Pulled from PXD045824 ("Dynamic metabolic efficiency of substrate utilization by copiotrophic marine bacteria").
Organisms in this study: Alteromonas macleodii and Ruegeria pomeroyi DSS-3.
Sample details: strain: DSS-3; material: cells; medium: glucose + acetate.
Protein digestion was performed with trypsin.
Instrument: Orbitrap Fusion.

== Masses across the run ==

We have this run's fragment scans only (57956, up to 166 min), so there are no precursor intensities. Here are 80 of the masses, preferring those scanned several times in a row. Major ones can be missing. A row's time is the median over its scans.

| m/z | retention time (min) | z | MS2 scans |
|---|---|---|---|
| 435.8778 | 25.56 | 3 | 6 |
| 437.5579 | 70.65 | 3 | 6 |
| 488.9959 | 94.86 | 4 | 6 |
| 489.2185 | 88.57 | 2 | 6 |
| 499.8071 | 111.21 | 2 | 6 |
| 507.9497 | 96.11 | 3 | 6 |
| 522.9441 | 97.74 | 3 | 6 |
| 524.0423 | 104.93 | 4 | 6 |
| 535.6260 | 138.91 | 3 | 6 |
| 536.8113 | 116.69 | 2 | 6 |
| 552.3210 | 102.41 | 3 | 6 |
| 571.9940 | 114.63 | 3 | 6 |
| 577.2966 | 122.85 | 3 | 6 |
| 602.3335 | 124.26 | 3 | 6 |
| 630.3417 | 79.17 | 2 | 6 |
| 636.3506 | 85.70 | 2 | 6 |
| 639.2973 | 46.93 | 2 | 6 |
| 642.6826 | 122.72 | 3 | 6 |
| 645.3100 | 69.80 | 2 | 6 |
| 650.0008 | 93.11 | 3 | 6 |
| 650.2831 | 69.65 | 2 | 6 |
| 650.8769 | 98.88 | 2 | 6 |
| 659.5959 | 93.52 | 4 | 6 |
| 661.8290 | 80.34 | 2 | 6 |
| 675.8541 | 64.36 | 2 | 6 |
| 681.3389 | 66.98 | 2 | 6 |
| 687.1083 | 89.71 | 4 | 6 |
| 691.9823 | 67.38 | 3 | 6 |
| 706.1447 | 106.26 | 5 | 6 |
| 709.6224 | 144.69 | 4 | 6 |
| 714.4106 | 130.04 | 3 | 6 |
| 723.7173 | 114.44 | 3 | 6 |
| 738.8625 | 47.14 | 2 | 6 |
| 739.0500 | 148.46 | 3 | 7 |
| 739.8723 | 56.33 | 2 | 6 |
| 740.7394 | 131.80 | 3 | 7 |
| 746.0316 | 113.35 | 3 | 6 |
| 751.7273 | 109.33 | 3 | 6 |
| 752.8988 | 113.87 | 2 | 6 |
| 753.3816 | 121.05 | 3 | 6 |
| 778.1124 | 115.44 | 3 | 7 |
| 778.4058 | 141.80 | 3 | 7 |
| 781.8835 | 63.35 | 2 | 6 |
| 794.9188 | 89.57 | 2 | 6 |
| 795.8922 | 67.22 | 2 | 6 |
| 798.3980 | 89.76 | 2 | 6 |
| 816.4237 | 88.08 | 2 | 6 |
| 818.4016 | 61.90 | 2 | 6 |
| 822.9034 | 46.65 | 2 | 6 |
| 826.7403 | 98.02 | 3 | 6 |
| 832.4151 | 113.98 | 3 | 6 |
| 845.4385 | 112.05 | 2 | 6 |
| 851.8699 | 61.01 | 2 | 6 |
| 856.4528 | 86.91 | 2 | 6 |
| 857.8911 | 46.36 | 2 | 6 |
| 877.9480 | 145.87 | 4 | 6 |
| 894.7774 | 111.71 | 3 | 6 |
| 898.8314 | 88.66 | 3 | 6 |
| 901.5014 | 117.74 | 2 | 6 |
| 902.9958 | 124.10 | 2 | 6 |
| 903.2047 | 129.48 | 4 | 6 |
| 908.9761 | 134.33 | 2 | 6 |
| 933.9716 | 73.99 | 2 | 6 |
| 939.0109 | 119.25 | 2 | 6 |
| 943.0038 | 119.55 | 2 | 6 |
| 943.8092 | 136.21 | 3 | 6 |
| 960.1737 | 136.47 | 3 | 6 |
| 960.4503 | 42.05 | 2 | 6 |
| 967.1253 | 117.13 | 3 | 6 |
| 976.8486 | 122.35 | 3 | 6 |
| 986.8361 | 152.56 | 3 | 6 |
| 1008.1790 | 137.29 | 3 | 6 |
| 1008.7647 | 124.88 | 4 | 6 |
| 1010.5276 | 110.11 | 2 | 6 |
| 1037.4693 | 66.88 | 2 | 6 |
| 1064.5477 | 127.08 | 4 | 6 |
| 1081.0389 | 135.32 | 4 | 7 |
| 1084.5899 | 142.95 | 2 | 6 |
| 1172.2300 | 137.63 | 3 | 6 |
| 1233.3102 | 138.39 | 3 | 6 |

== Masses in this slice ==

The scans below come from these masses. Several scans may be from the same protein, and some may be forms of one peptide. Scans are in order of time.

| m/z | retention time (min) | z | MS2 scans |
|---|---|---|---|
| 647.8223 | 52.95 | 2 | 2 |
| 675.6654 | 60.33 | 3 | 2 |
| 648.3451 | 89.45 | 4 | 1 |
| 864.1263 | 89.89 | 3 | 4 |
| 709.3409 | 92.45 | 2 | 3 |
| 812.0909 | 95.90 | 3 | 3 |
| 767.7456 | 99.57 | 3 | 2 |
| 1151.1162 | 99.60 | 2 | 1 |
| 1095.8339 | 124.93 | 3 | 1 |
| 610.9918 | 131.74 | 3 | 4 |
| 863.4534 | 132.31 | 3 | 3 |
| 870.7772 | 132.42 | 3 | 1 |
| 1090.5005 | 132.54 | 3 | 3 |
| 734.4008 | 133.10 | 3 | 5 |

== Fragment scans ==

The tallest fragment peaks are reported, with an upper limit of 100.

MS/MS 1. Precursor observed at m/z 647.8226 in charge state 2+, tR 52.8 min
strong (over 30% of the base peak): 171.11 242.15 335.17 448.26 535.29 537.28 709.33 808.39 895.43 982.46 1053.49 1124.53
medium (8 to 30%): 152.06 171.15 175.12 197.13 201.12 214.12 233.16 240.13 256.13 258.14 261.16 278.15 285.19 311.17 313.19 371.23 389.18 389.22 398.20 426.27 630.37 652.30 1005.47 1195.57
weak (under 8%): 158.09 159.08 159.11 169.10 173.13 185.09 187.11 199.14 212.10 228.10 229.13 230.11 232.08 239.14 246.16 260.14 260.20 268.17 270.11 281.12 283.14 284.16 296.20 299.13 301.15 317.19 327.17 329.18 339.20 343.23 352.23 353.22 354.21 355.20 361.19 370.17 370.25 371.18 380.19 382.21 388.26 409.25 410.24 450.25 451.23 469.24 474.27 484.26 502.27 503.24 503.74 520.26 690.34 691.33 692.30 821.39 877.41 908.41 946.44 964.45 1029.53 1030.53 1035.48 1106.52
Peak annotations:
175.12: y1 +R
246.16: y2 +A
450.25: y4 +GF
537.28: y5 +S
652.30: y6 +D
709.33: y7 +G
808.39: y8 +V
895.43: y9 +S
982.46: y10 +S
1053.49: y11 +A
1124.53: y12 +A
1195.57: y13 +A
171.11: b2 +VA
242.15: b3 +A
313.19: b4 +A
158.09: y1-NH3
229.13: y2-NH3
692.30: y7-NH3
877.41: y9-H2O
964.45: y10-H2O
1035.48: y11-H2O
1106.52: y12-H2O
382.21: b5-H2O
469.24: b6-H2O
285.19: a4
159.08: int. AS
159.11: int. SV-CO
169.10: int. SV-H2O
187.11: int. SV
212.10: int. AAS-H2O
214.12: int. AAA
230.11: int. AAS
301.15: int. AAAS
Putative IDs: {"VAAASSVGDSGFAR": 0.99}
Protein: Inosine-5'-monophosphate dehydrogenase (guaB, Q5LRT5)

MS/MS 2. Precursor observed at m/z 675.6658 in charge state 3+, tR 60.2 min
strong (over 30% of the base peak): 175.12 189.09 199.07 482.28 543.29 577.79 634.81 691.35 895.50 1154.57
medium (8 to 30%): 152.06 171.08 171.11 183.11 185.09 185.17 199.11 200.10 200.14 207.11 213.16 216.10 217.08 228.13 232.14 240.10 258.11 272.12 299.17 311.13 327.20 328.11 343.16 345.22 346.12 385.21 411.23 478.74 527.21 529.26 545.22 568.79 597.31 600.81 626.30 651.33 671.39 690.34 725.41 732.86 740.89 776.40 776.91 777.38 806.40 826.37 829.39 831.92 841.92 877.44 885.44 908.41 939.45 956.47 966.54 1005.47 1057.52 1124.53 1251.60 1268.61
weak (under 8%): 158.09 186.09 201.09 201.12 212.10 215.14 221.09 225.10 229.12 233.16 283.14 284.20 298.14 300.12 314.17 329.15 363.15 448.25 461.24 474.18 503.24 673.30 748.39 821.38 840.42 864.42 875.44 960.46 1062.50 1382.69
Peak annotations:
175.12: y1 +R
232.14: y2 +G
345.22: y3 +L
482.28: y4 +H
597.31: y5 +D
725.41: y6 +K
885.44: y7 +C(cam)
956.47: y8 +A
478.74: y8(2+)
1057.52: y9 +T
529.26: y9(2+)
1154.57: y10 +P
577.79: y10(2+)
1268.61: y11 +N
634.81: y11(2+)
691.35: y12(2+) +L
740.89: y13(2+) +V
776.40: y14(2+) +A
217.08: b2 +DT
346.12: b3 +E
474.18: b4 +Q
545.22: b5 +A
158.09: y1-NH3
939.45: y8-NH3
568.79: y10-H2O(2+)
1251.60: y11-NH3
626.30: y11-NH3(2+)
831.92: y15-NH3(2+)
199.07: b2-H2O
328.11: b3-H2O
527.21: b5-H2O
189.09: a2
171.11: int. AV
185.17: int. VL-CO
199.11: int. PT
200.10: int. QA
200.14: int. LN-CO
212.10: int. NP
213.16: int. VL
228.13: int. LN
240.10: int. EQ-H2O
258.11: int. EQ
284.20: int. AVL
299.17: int. QAV
311.13: int. EQA-H2O
327.20: int. VLN
329.15: int. EQA
673.30: int. PTAC(cam)KD
Putative IDs: {"DTEQAVLNPTAC(cam)KDHLGR": 0.99}
Protein: Inosine-5'-monophosphate dehydrogenase (guaB, Q5LRT5)

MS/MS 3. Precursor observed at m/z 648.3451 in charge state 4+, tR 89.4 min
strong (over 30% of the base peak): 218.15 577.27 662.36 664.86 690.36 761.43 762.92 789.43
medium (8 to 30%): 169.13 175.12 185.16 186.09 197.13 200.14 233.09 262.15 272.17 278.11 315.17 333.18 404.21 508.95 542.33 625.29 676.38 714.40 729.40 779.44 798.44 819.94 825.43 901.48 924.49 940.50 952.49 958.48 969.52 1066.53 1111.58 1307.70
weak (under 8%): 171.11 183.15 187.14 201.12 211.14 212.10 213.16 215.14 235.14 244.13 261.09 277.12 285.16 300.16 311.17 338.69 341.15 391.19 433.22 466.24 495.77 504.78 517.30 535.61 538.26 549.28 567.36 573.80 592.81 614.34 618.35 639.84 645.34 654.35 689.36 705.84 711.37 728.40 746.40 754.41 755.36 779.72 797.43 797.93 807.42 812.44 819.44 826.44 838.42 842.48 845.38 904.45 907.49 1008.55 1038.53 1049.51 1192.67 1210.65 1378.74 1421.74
Peak annotations:
218.15: y2 +AK
333.18: y3 +D
404.21: y4 +A
517.30: y5 +I
618.35: y6 +T
746.40: y7 +Q
958.48: y9 +PD
614.34: y11(2+) +LR
664.86: y12(2+) +T
714.40: y13(2+) +V
762.92: y14(2+) +P
508.95: y14(3+)
819.94: y15(2+) +N
901.48: y16(2+) +Y
433.22: b3 +RFE
577.27: b5 +SG
690.36: b6 +I
789.43: b7 +V
952.49: b8 +Y
1066.53: b9 +N
200.14: y2-H2O
201.12: y2-NH3
315.17: y3-H2O
549.28: y10-NH3(2+)
1210.65: y11-NH3
754.41: y14-NH3(2+)
1049.51: b9-NH3
662.36: a6
761.43: a7
924.49: a8
1038.53: a9
169.13: int. PV-CO
171.11: int. GI
185.16: int. IV-CO
187.14: int. TL-CO
197.13: int. PV
212.10: int. NP
213.16: int. IV
215.14: int. TL
277.12: int. FE
278.11: int. YN
300.16: int. IAD
311.17: int. NPV
341.15: int. PDQ
567.36: int. PVTLR
Putative IDs: {"RFESGIVYNPVTLRPDQTIADAK": 0.99}
Protein: Inosine-5'-monophosphate dehydrogenase (guaB, Q5LRT5)

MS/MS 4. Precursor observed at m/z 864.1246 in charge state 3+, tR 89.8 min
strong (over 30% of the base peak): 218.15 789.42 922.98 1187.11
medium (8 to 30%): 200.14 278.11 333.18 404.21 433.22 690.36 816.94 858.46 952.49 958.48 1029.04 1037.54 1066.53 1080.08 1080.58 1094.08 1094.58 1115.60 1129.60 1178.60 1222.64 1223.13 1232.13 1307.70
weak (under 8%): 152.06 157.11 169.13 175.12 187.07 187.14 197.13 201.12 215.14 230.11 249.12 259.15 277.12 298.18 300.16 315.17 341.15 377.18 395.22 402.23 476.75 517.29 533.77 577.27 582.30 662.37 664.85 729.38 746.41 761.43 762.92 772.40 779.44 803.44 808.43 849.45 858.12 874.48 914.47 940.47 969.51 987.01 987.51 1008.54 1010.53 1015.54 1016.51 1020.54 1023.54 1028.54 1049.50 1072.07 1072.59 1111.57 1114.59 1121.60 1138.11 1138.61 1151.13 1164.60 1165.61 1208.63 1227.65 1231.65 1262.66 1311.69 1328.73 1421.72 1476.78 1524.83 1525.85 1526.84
The same neutral mass as scan 3, at another charge and at about the same time. Recurring here: that scan's y2, y3, y4, y5, y7, y9, y12(2+) and y14(2+).
Peak annotations:
218.15: y2 +AK
333.18: y3 +D
404.21: y4 +A
517.29: y5 +I
259.15: y5(2+)
746.41: y7 +QT
958.48: y9 +PD
1114.59: y10 +R
1227.65: y11 +L
1328.73: y12 +T
664.85: y12(2+)
1524.83: y14 +PV
762.92: y14(2+)
433.22: b3 +RFE
577.27: b5 +SG
690.36: b6 +I
789.42: b7 +V
395.22: b7(2+)
952.49: b8 +Y
476.75: b8(2+)
1066.53: b9 +N
533.77: b9(2+)
582.30: b10(2+) +P
1262.66: b11 +V
1476.78: b13 +TL
816.94: b14(2+) +R
922.98: b16(2+) +PD
987.01: b17(2+) +Q
1037.54: b18(2+) +T
1094.08: b19(2+) +I
1129.60: b20(2+) +A
1187.11: b21(2+) +D
1222.64: b22(2+) +A
200.14: y2-H2O
201.12: y2-NH3
315.17: y3-H2O
729.38: y7-NH3
940.47: y9-H2O
1311.69: y12-NH3
1208.63: y22-H2O(2+)
772.40: b7-NH3
1049.50: b9-NH3
808.43: b14-NH3(2+)
914.47: b16-NH3(2+)
1028.54: b18-H2O(2+)
1029.04: b18-NH3(2+)
1178.60: b21-NH3(2+)
761.43: a7
858.12: precursor-H2O(3+)
858.46: precursor-NH3(3+)
169.13: int. PV-CO
187.07: int. AD
187.14: int. TL-CO
197.13: int. PV
215.14: int. TL
230.11: int. QT
249.12: int. FE-CO
277.12: int. FE
278.11: int. YN
298.18: int. PVT
300.16: int. IAD
341.15: int. PDQ
377.18: int. VYN
987.51: b17(2+) M+1
1094.58: b19(2+) M+1
1223.13: b22(2+) M+1
Putative IDs: {"RFESGIVYNPVTLRPDQTIADAK": 0.99}
Protein: Inosine-5'-monophosphate dehydrogenase (guaB, Q5LRT5)

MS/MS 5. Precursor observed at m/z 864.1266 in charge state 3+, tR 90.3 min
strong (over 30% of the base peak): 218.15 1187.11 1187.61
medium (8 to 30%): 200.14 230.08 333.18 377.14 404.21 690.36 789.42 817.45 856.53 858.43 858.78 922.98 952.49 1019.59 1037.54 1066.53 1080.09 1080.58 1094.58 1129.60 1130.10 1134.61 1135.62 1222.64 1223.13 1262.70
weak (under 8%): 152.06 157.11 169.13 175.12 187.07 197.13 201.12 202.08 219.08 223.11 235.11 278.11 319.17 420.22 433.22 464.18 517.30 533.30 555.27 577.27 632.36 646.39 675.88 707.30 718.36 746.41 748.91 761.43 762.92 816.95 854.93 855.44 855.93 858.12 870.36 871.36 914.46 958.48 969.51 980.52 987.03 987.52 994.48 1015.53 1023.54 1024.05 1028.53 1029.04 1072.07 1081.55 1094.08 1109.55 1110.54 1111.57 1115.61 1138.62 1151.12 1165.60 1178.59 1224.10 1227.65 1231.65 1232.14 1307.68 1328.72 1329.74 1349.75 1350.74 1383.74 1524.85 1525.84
Same precursor as scan 4. Recurring here: scan 4's y4, y5, y7, y9, y11, y12, y14 and y14(2+).
Peak annotations:
218.15: y2 +AK
333.18: y3 +D
404.21: y4 +A
517.30: y5 +I
746.41: y7 +QT
958.48: y9 +PD
1227.65: y11 +LR
1328.72: y12 +T
1524.85: y14 +PV
762.92: y14(2+)
433.22: b3 +RFE
577.27: b5 +SG
690.36: b6 +I
789.42: b7 +V
952.49: b8 +Y
1066.53: b9 +N
816.95: b14(2+)
922.98: b16(2+) +PD
987.03: b17(2+) +Q
1037.54: b18(2+) +T
1094.08: b19(2+) +I
1129.60: b20(2+) +A
1187.11: b21(2+) +D
1222.64: b22(2+) +A
200.14: y2-H2O
201.12: y2-NH3
914.46: b16-NH3(2+)
1028.53: b18-H2O(2+)
1029.04: b18-NH3(2+)
1178.59: b21-NH3(2+)
761.43: a7
858.12: precursor-H2O(3+)
169.13: int. PV-CO
187.07: int. AD
197.13: int. PV
278.11: int. YN
555.27: int. PDQTI
817.45: b14(2+) M+1
1094.58: b19(2+) M+1
1130.10: b20(2+) M+1
1187.61: b21(2+) M+1
1525.84: y14 M+1
Putative IDs: {"RFESGIVYNPVTLRPDQTIADAK": 0.99}
Protein: Inosine-5'-monophosphate dehydrogenase (guaB, Q5LRT5)

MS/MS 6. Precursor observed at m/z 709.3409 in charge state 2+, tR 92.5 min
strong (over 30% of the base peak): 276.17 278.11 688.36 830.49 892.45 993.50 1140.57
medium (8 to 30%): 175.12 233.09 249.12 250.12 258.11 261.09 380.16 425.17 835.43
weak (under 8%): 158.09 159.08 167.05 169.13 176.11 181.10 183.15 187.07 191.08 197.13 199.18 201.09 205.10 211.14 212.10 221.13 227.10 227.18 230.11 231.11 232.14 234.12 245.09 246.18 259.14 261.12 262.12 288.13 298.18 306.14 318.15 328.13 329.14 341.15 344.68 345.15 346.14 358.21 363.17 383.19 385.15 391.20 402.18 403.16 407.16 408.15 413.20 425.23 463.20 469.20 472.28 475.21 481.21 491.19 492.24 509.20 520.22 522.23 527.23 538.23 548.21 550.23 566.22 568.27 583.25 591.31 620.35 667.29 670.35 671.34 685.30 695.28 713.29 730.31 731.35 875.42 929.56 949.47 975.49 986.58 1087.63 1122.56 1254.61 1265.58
Peak annotations:
175.12: y1 +R
276.17: y2 +T
391.20: y3 +D
492.24: y4 +T
591.31: y5 +V
688.36: y6 +P
344.68: y6(2+)
835.43: y7 +F
892.45: y8 +G
993.50: y9 +T
1140.57: y10 +F
1254.61: y11 +N
278.11: b2 +YN
583.25: b5 +FTG
730.31: b6 +F
158.09: y1-NH3
259.14: y2-NH3
475.21: y4-NH3
670.35: y6-H2O
671.34: y6-NH3
875.42: y8-NH3
975.49: y9-H2O
1122.56: y10-H2O
261.09: b2-NH3
509.20: b4-NH3
566.22: b5-NH3
713.29: b6-NH3
250.12: a2
159.08: int. TG
169.13: int. PV-CO
197.13: int. PV
205.10: int. GF
221.13: int. FT-CO
231.11: int. FT-H2O
234.12: int. NF-CO
249.12: int. FT
262.12: int. NF
288.13: int. FTG-H2O
298.18: int. PVT
306.14: int. FTG
345.15: int. NFT-H2O
363.17: int. NFT
413.20: int. PVTD
Putative IDs: {"YNFTGFPVTDTR": 0.99}
Protein: Inosine-5'-monophosphate dehydrogenase (guaB, Q5LRT5)

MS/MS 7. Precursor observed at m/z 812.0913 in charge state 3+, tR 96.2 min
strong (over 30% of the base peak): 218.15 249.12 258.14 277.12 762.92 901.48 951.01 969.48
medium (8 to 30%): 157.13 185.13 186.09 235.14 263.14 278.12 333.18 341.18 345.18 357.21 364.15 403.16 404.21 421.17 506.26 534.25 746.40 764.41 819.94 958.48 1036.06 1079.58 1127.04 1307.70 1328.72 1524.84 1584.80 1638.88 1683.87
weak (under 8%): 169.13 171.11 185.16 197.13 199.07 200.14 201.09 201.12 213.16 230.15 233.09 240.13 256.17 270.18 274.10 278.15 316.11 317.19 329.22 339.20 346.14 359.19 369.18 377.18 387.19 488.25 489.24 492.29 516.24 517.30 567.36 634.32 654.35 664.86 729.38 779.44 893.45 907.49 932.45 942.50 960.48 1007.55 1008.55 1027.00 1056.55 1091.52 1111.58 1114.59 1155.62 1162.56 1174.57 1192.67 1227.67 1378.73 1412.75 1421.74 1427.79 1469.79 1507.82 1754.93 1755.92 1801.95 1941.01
Relative to scan 3, the neutral mass is about 156.10 Da lighter. The peaks in common include scan 3's y4, y5, y7, y9, y12(2+), y14(2+), y15(2+) and y16(2+). Moved by the same mass: scan 3's b3 to 277.12 (b2 here), b5 to 421.17 (b4 here), b6 to 534.25 (b5 here).
Peak annotations:
218.15: y2 +AK
333.18: y3 +D
404.21: y4 +A
517.30: y5 +I
746.40: y7 +QT
958.48: y9 +PD
1114.59: y10 +R
1227.67: y11 +L
1328.72: y12 +T
664.86: y12(2+)
1427.79: y13 +V
1524.84: y14 +P
762.92: y14(2+)
1638.88: y15 +N
819.94: y15(2+)
1801.95: y16 +Y
901.48: y16(2+)
951.01: y17(2+) +V
1007.55: y18(2+) +I
1036.06: y19(2+) +G
1079.58: y20(2+) +S
277.12: b2 +FE
364.15: b3 +S
421.17: b4 +G
534.25: b5 +I
200.14: y2-H2O
201.12: y2-NH3
387.19: y4-NH3
729.38: y7-NH3
1507.82: y14-NH3
942.50: y17-NH3(2+)
346.14: b3-H2O
403.16: b4-H2O
516.24: b5-H2O
249.12: a2
506.26: a5
157.13: int. IA-CO
169.13: int. PV-CO
171.11: int. GI
185.13: int. IA
185.16: int. IV-CO
197.13: int. PV
213.16: int. IV
235.14: int. VY-CO
240.13: int. SGI-H2O
258.14: int. SGI
263.14: int. VY
270.18: int. GIV
274.10: int. ESG
357.21: int. SGIV
377.18: int. VYN
567.36: int. PVTLR
Putative IDs: {"FESGIVYNPVTLRPDQTIADAK": 0.99}
Protein: Inosine-5'-monophosphate dehydrogenase (guaB, Q5LRT5)

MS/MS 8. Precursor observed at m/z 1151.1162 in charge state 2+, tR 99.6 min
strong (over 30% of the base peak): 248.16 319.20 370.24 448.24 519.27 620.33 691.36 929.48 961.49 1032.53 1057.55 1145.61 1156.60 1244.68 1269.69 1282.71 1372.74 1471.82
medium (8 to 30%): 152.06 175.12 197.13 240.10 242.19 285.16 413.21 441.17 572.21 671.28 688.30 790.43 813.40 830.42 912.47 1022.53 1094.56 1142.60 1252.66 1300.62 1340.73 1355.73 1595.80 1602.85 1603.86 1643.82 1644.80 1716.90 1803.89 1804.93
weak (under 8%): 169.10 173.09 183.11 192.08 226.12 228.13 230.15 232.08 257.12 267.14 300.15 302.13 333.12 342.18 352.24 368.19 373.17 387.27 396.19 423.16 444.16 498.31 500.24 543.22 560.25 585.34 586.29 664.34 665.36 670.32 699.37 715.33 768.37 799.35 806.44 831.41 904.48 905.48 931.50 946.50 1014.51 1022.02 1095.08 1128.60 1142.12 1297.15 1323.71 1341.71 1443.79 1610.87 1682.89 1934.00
Peak annotations:
248.16: y2 +TK
319.20: y3 +A
448.24: y4 +E
519.27: y5 +A
620.33: y6 +T
691.36: y7 +A
790.43: y8 +V
904.48: y9 +N
961.49: y10 +G
1032.53: y11 +A
1145.61: y12 +I
1244.68: y13 +V
1372.74: y14 +Q
1471.82: y15 +V
1602.85: y16 +M
1716.90: y17 +N
1094.56: y21(2+)
242.19: b2 +IK
370.24: b3 +Q
498.31: b4 +Q
585.34: b5 +S
699.37: b6 +N
830.42: b7 +M
929.48: b8 +V
1057.55: b9 +Q
1156.60: b10 +V
1269.69: b11 +I
1340.73: b12 +A
1610.87: b15 +GNV
230.15: y2-H2O
1014.51: y11-H2O
1128.60: y12-NH3
1355.73: y14-NH3
1022.02: y20-NH3(2+)
352.24: b3-H2O
813.40: b7-NH3
912.47: b8-NH3
1252.66: b11-NH3
1323.71: b12-NH3
1142.12: precursor-H2O(2+)
1142.60: precursor-NH3(2+)
173.09: int. AT
228.13: int. VQ
257.12: int. QQ
285.16: int. NVA
302.13: int. TAE
333.12: int. SNM
342.18: int. AGNV
373.17: int. ATAE
905.48: y9 M+1
1022.53: y20-NH3(2+) M+1
1603.86: y16 M+1
Putative IDs: {"IKQQSNMVQVIAGNVATAEATK": 0.99}
Protein: Inosine-5'-monophosphate dehydrogenase (guaB, Q5LRT5)

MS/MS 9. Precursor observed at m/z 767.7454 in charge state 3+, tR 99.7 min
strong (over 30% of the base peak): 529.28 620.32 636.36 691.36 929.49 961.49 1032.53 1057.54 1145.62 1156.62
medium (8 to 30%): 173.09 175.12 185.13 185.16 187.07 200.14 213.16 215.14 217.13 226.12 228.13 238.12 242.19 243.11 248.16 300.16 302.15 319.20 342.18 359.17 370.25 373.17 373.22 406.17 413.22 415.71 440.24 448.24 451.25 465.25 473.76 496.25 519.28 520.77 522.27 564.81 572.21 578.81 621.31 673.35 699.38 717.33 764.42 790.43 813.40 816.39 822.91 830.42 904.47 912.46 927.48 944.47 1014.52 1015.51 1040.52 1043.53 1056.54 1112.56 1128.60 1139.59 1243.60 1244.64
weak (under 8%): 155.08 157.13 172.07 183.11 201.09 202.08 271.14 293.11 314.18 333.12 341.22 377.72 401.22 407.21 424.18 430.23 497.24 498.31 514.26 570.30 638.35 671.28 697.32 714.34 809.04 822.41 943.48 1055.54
Same neutral mass as scan 8, in a different charge state and at about the same time. Shared peaks include that scan's y5, y6, y7, y8, y9, y10, y11 and y12.
Peak annotations:
248.16: y2 +TK
319.20: y3 +A
448.24: y4 +E
519.28: y5 +A
620.32: y6 +T
691.36: y7 +A
790.43: y8 +V
904.47: y9 +N
961.49: y10 +G
1032.53: y11 +A
1145.62: y12 +I
242.19: b2 +IK
370.25: b3 +Q
498.31: b4 +Q
699.38: b6 +SN
830.42: b7 +M
415.71: b7(2+)
929.49: b8 +V
465.25: b8(2+)
1057.54: b9 +Q
529.28: b9(2+)
1156.62: b10 +V
578.81: b10(2+)
430.23: y4-H2O
673.35: y7-H2O
943.48: y10-H2O
944.47: y10-NH3
1014.52: y11-H2O
1015.51: y11-NH3
813.40: b7-NH3
912.46: b8-NH3
1040.52: b9-NH3
520.77: b9-NH3(2+)
1139.59: b10-NH3
570.30: b10-NH3(2+)
155.08: int. AT-H2O
157.13: int. IA-CO
172.07: int. GN
173.09: int. AT
185.13: int. IA
185.16: int. VI-CO
200.14: int. VQ-CO
201.09: int. AE
202.08: int. SN
213.16: int. VI
228.13: int. VQ
243.11: int. AGN
271.14: int. GNV
333.12: int. SNM
341.22: int. QVI
342.18: int. AGNV
359.17: int. MVQ
373.17: int. ATAE
Putative IDs: {"IKQQSNMVQVIAGNVATAEATK": 0.99}
Protein: Inosine-5'-monophosphate dehydrogenase (guaB, Q5LRT5)
Probably co-isolated: EGPGTLTPFGVMGGAYQPVGHAR [z=3] - y1 175.12, b2 187.07, y4 440.24, y6 636.36, y8 927.48, y10 1055.54, b11 1056.54, y11 1112.56, y12 1243.60

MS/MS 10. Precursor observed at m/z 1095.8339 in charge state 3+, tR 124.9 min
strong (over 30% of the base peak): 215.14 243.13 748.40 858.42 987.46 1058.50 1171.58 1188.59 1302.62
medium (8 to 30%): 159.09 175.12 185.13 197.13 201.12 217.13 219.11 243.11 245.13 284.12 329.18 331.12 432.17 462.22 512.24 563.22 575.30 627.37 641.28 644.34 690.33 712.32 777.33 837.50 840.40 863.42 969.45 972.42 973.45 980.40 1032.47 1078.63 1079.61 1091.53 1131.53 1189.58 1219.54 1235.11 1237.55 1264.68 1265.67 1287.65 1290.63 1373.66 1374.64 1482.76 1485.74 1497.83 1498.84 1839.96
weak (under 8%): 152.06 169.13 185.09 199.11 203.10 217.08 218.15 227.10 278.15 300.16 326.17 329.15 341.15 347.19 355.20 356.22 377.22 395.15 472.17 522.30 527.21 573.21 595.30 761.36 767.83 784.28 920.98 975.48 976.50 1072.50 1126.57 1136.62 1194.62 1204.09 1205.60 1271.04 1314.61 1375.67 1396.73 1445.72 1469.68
Peak annotations:
218.15: y2 +AK
347.19: y3 +E
462.22: y4 +D
575.30: y5 +L
690.33: y6 +D
761.36: y7 +A
858.42: y8 +P
987.46: y9 +E
1058.50: y10 +A
1171.58: y11 +L
1302.62: y12 +M
1373.66: y13 +A
219.11: b2 +FA
784.28: b7
980.40: b9 +PV
1237.55: b12 +SAV
201.12: y2-NH3
329.18: y3-H2O
840.40: y8-H2O
969.45: y9-H2O
1219.54: b12-H2O
284.12: int. PAD
300.16: int. DLA
331.12: int. TND
355.20: int. PVSA
432.17: int. TTND
512.24: int. PADLD
Putative IDs: {"FATSDDM(ox)PVSAVMTTNDLAMLAEPADLDEAK": 0.99}
Protein: Inosine-5'-monophosphate dehydrogenase (guaB, Q5LRT5)

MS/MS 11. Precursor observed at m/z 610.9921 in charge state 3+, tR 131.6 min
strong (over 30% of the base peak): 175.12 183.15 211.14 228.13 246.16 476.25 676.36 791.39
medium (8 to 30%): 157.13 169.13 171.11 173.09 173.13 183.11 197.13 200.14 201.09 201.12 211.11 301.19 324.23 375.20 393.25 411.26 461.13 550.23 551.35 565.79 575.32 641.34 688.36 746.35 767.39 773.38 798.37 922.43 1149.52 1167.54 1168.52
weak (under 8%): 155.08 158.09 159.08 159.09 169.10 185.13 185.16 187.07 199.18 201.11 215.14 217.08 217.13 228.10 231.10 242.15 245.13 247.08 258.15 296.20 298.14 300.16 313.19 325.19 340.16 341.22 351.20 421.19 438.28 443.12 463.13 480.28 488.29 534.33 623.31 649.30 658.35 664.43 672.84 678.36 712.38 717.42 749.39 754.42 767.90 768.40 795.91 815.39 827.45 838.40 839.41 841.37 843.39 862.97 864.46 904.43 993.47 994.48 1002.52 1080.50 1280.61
Peak annotations:
175.12: y1 +R
246.16: y2 +A
375.20: y3 +E
476.25: y4 +T
575.32: y5 +V
676.36: y6 +T
791.39: y7 +D
922.43: y8 +M
993.47: y9 +A
1080.50: y10 +S
1167.54: y11 +S
1280.61: y12 +L
228.13: b2 +LN
341.22: b3 +I
438.28: b4 +P
551.35: b5 +L
158.09: y1-NH3
658.35: y6-H2O
773.38: y7-H2O
904.43: y8-H2O
1149.52: y11-H2O
211.11: b2-NH3
534.33: b5-NH3
200.14: a2
159.08: int. SA
173.09: int. EA-CO
173.13: int. LS-CO
183.11: int. LS-H2O
183.15: int. IP-CO
201.09: int. EA
201.12: int. LS
211.14: int. IP
217.08: int. DT
231.10: int. TE
247.08: int. MD
324.23: int. IPL
325.19: int. NIP
411.26: int. PLLS
994.48: y9 M+1
Putative IDs: {"LNIPLLSSAMDTVTEAR": 0.99}
Protein: Inosine-5'-monophosphate dehydrogenase (guaB, Q5LRT5)

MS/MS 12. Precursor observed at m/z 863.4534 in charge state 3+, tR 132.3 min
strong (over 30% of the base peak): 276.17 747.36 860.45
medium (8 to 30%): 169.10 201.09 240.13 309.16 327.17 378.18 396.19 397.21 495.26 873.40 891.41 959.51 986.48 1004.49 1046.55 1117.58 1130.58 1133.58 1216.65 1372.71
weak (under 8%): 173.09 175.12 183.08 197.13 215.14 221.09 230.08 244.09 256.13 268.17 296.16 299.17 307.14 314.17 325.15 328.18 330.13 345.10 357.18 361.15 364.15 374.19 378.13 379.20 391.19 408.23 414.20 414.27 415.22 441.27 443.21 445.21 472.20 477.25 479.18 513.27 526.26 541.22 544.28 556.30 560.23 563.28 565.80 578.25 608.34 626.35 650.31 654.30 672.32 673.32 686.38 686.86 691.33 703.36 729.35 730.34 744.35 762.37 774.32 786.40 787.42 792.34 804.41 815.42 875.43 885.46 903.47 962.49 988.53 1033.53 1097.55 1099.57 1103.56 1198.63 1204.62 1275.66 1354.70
Peak annotations:
175.12: y1 +R
276.17: y2 +T
391.19: y3 +D
563.28: y5 +TA
650.31: y6 +S
747.36: y7 +P
374.19: y7(2+)
860.45: y8 +L
959.51: y9 +V
1046.55: y10 +S
1133.58: y11 +S
1204.62: y12 +A
1275.66: y13 +A
1372.71: y14 +P
686.86: y14(2+)
201.09: b2 +EA
314.17: b3 +L
415.22: b4 +T
792.34: b7 +FDD
891.41: b8 +V
1004.49: b9 +L
1117.58: b10 +L
1216.65: b11 +V
445.21: y4-NH3
729.35: y7-H2O
730.34: y7-NH3
1354.70: y14-H2O
183.08: b2-H2O
296.16: b3-H2O
397.21: b4-H2O
544.28: b5-H2O
774.32: b7-H2O
873.40: b8-H2O
986.48: b9-H2O
1099.57: b10-H2O
1198.63: b11-H2O
173.09: a2
169.10: int. PA
197.13: int. VP
215.14: int. LT
240.13: int. PAA
268.17: int. VPA
327.17: int. PAAS
328.18: int. DVL
330.13: int. DDV
357.18: int. PSTA
364.15: int. TFD
378.13: int. FDD
414.20: int. PAASS
441.27: int. DVLL
443.21: int. DDVL
472.20: int. PSTAD
479.18: int. TFDD
513.27: int. PAASSV
Putative IDs: {"EALTFDDVLLVPAASSVLPSTADTR": 0.99}
Protein: Inosine-5'-monophosphate dehydrogenase (guaB, Q5LRT5)
Probably co-isolated: NDDLTLWQDQIIPAFEASNPGIK [z=3] - b2 230.08, b3 345.10, y4 414.27, b6 672.32, y7 686.38, y8 815.42, y9 962.49, y10 1033.53, y11 1130.58

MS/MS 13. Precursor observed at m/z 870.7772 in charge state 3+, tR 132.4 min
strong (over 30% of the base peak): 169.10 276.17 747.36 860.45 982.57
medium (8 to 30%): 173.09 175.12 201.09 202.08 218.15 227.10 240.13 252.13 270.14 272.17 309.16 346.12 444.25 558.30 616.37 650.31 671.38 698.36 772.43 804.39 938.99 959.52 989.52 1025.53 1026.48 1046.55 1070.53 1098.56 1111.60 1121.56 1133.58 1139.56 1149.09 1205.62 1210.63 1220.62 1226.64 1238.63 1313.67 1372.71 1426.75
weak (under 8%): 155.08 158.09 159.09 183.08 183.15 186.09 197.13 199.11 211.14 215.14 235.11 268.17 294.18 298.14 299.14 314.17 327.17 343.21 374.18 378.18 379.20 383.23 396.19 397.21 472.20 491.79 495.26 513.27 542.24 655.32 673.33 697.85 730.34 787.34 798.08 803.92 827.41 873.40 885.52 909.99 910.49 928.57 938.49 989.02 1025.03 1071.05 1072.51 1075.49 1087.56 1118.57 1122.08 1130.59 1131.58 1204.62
Relative to scan 12, the neutral mass is about 21.97 Da heavier. Shared peaks include that scan's y7, y7(2+), y8, y9, y10, y11, y12 and y14. Moved by the same mass: scan 12's b9 to 1026.48, b10 to 1139.56, b11 to 1238.63.
Peak annotations:
175.12: y1 +R
276.17: y2 +T
650.31: y6
747.36: y7 +P
374.18: y7(2+)
860.45: y8 +L
959.52: y9 +V
1046.55: y10 +S
1133.58: y11 +S
1204.62: y12 +A
1372.71: y14 +PA
1025.03: y20(2+)
1098.56: y21(2+) +F
1149.09: y22(2+) +T
1205.62: y23(2+) +L
201.09: b2 +EA
314.17: b3 +L
1026.48: b9
1139.56: b10 +L
1238.63: b11 +V
158.09: y1-NH3
730.34: y7-NH3
183.08: b2-H2O
397.21: b4-H2O
1121.56: b10-H2O
1220.62: b11-H2O
173.09: a2
1210.63: a11
169.10: int. PA
183.15: int. LP-CO
197.13: int. VP
211.14: int. LP
215.14: int. LT
240.13: int. PAA
268.17: int. VPA
327.17: int. PAAS
472.20: int. PSTAD
513.27: int. PAASSV
1025.53: y20(2+) M+1
Putative IDs: {"EALTFDDVLLVPAASSVLPSTADTR and a sodium ion in place of a proton (+21.982 Da), position not fixed by the fragments": 0.90}
Protein: Inosine-5'-monophosphate dehydrogenase (guaB, Q5LRT5)

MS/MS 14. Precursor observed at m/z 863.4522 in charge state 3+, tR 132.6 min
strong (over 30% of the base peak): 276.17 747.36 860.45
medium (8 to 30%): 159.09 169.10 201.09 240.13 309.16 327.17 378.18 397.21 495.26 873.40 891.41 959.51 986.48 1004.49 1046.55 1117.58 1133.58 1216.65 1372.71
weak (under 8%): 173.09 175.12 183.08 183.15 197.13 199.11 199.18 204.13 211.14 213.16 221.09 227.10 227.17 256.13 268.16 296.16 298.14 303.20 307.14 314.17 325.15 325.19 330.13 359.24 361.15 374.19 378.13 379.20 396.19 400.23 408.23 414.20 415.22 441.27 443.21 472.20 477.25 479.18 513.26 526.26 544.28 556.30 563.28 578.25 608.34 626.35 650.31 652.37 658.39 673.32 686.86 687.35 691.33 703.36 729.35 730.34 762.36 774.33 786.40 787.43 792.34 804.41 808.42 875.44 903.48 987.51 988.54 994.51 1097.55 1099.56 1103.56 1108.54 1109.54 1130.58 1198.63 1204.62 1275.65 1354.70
The same precursor as scan 12 and at about the same time. Recurring here: scan 12's y8, y9, y10, y11, y12, y13, y14 and y14(2+).
Peak annotations:
175.12: y1 +R
276.17: y2 +T
563.28: y5 +TAD
650.31: y6 +S
747.36: y7 +P
374.19: y7(2+)
860.45: y8 +L
959.51: y9 +V
1046.55: y10 +S
1133.58: y11 +S
1204.62: y12 +A
1275.65: y13 +A
1372.71: y14 +P
686.86: y14(2+)
201.09: b2 +EA
314.17: b3 +L
415.22: b4 +T
792.34: b7 +FDD
891.41: b8 +V
1004.49: b9 +L
1117.58: b10 +L
1216.65: b11 +V
729.35: y7-H2O
730.34: y7-NH3
1354.70: y14-H2O
183.08: b2-H2O
296.16: b3-H2O
397.21: b4-H2O
544.28: b5-H2O
774.33: b7-H2O
873.40: b8-H2O
986.48: b9-H2O
1099.56: b10-H2O
1198.63: b11-H2O
173.09: a2
169.10: int. PA
183.15: int. LP-CO
197.13: int. VP
199.18: int. LL-CO
211.14: int. LP
213.16: int. VL
227.17: int. LL
240.13: int. PAA
268.16: int. VPA
327.17: int. PAAS
330.13: int. DDV
378.13: int. FDD
414.20: int. PAASS
441.27: int. DVLL
443.21: int. DDVL
472.20: int. PSTAD
479.18: int. TFDD
513.26: int. PAASSV
Putative IDs: {"EALTFDDVLLVPAASSVLPSTADTR": 0.99}
Protein: Inosine-5'-monophosphate dehydrogenase (guaB, Q5LRT5)

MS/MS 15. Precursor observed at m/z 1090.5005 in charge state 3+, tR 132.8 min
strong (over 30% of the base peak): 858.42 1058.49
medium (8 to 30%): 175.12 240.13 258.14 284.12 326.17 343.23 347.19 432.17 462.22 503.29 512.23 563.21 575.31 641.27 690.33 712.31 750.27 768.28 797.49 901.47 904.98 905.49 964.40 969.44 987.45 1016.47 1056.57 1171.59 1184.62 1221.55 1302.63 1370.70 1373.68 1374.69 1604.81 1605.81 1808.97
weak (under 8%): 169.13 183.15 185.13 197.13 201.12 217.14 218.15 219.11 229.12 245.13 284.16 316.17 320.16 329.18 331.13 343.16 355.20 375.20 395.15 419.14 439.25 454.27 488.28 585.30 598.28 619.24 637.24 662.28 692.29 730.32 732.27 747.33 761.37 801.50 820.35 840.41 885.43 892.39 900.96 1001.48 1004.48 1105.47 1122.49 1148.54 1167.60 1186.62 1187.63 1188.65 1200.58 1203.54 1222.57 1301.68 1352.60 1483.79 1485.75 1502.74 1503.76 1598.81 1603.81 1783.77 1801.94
Relative to scan 10, the neutral mass is about 16.00 Da lighter. Recurring here: that scan's y6, y7, y8, y9, y10, y11, y12 and y13. Moved by the same mass: scan 10's b7 to 768.28, b9 to 964.40, b12 to 1221.55.
Peak annotations:
218.15: y2 +AK
347.19: y3 +E
462.22: y4 +D
575.31: y5 +L
690.33: y6 +D
761.37: y7 +A
858.42: y8 +P
987.45: y9 +E
1058.49: y10 +A
1171.59: y11 +L
1302.63: y12 +M
1373.68: y13 +A
219.11: b2 +FA
320.16: b3 +T
637.24: b6 +SDD
768.28: b7 +M
964.40: b9 +PV
1122.49: b11 +SA
1221.55: b12 +V
1352.60: b13 +M
1783.77: b17
201.12: y2-NH3
329.18: y3-H2O
840.41: y8-H2O
969.44: y9-H2O
1016.47: y19-NH3(2+)
619.24: b6-H2O
750.27: b7-H2O
1203.54: b12-H2O
169.13: int. PV-CO
185.13: int. LA
197.13: int. PV
217.14: int. ML-CO
229.12: int. DL
245.13: int. ML
284.12: int. PAD
284.16: int. PVS
316.17: int. LAM
331.13: int. TND
343.16: int. NDL
355.20: int. PVSA
419.14: int. TSDD
432.17: int. TTND
454.27: int. PVSAV
512.23: int. PADLD
585.30: int. PVSAVM
641.27: int. PADLDE
1374.69: y13 M+1
Putative IDs: {"FATSDDMPVSAVMTTNDLAMLAEPADLDEAK": 0.99}
Protein: Inosine-5'-monophosphate dehydrogenase (guaB, Q5LRT5)
Probably co-isolated: VTGLPLDLWQGSDPVLLAER [z=2] - y1 175.12, b3 258.14, y3 375.20, y4 488.28, y7 797.49, y10 1056.57, y11 1184.62, y12 1370.70, y13 1483.79, y14 1598.81

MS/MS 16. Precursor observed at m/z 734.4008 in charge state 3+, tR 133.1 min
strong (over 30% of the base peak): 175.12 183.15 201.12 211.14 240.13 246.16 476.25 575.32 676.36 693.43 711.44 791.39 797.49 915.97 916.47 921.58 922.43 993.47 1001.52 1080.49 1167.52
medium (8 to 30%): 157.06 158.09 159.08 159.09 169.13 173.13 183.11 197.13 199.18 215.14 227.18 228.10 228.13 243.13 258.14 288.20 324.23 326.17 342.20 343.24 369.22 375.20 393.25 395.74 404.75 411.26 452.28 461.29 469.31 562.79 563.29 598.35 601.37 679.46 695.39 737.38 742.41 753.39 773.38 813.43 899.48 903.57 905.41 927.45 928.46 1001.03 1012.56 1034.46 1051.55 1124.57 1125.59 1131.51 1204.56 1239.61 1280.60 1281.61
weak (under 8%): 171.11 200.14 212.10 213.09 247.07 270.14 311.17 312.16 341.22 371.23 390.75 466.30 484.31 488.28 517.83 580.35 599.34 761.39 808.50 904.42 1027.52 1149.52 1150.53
Relative to scan 11, the neutral mass is about 370.23 Da heavier. The peaks in common include that scan's y5, y6, y7, y8, y9, y10, y11 and y12. Shifted by that mass: scan 11's b2 to 598.35 (b5 here), b3 to 711.44 (b6 here), b4 to 808.50 (b7 here), b5 to 921.58 (b8 here).
Peak annotations:
175.12: y1 +R
246.16: y2 +A
375.20: y3 +E
476.25: y4 +T
575.32: y5 +V
676.36: y6 +T
791.39: y7 +D
922.43: y8 +M
993.47: y9 +A
1080.49: y10 +S
1167.52: y11 +S
1280.60: y12 +L
243.13: b2 +EI
371.23: b3 +K
484.31: b4 +L
598.35: b5 +N
711.44: b6 +I
808.50: b7 +P
404.75: b7(2+)
921.58: b8 +L
461.29: b8(2+)
517.83: b9(2+) +L
158.09: y1-NH3
773.38: y7-H2O
904.42: y8-H2O
905.41: y8-NH3
1149.52: y11-H2O
466.30: b4-H2O
580.35: b5-H2O
693.43: b6-H2O
395.74: b7-H2O(2+)
903.57: b8-H2O
452.28: b8-H2O(2+)
215.14: a2
343.24: a3
159.08: int. SA
173.13: int. LS-CO
183.11: int. LS-H2O
183.15: int. IP-CO
199.18: int. LL-CO
200.14: int. LN-CO
201.12: int. LS
211.14: int. IP
227.18: int. LL
228.13: int. LN
247.07: int. MD
324.23: int. IPL
341.22: int. LNI
411.26: int. PLLS
469.31: int. IKLN
1150.53: y11-H2O M+1
1281.61: y12 M+1
Putative IDs: {"EIKLNIPLLSSAMDTVTEAR": 0.99}
Protein: Inosine-5'-monophosphate dehydrogenase (guaB, Q5LRT5)

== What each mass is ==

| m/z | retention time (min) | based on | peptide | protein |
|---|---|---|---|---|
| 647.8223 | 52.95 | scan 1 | VAAASSVGDSGFAR | guaB |
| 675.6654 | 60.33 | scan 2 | DTEQAVLNPTAC(cam)KDHLGR | guaB |
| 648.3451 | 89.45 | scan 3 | RFESGIVYNPVTLRPDQTIADAK | guaB |
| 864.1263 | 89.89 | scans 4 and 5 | RFESGIVYNPVTLRPDQTIADAK | guaB |
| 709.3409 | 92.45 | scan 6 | YNFTGFPVTDTR | guaB |
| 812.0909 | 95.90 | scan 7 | FESGIVYNPVTLRPDQTIADAK | guaB |
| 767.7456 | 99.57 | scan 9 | IKQQSNMVQVIAGNVATAEATK | guaB |
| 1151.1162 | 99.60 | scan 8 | IKQQSNMVQVIAGNVATAEATK | guaB |
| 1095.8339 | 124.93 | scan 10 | FATSDDM(ox)PVSAVMTTNDLAMLAEPADLDEAK | guaB |
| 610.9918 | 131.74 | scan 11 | LNIPLLSSAMDTVTEAR | guaB |
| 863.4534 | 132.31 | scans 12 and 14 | EALTFDDVLLVPAASSVLPSTADTR | guaB |
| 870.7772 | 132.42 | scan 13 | EALTFDDVLLVPAASSVLPSTADTR and a sodium ion in place of a proton (+21.982 Da), position not fixed by the fragments | guaB |
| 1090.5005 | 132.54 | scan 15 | FATSDDMPVSAVMTTNDLAMLAEPADLDEAK | guaB |
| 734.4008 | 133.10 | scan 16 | EIKLNIPLLSSAMDTVTEAR | guaB |

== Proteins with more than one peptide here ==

- Scans 1, 2, 3, 4, 5, 6, 7, 8, 9, 10, 11, 12, 13, 14, 15 and 16: 10 peptides of Inosine-5'-monophosphate dehydrogenase (guaB, Q5LRT5). These scans cover residues 5-29, 35-54, 86-108, 114-125, 139-169, 197-214, 217-230 and 261-282 of its 482 residues.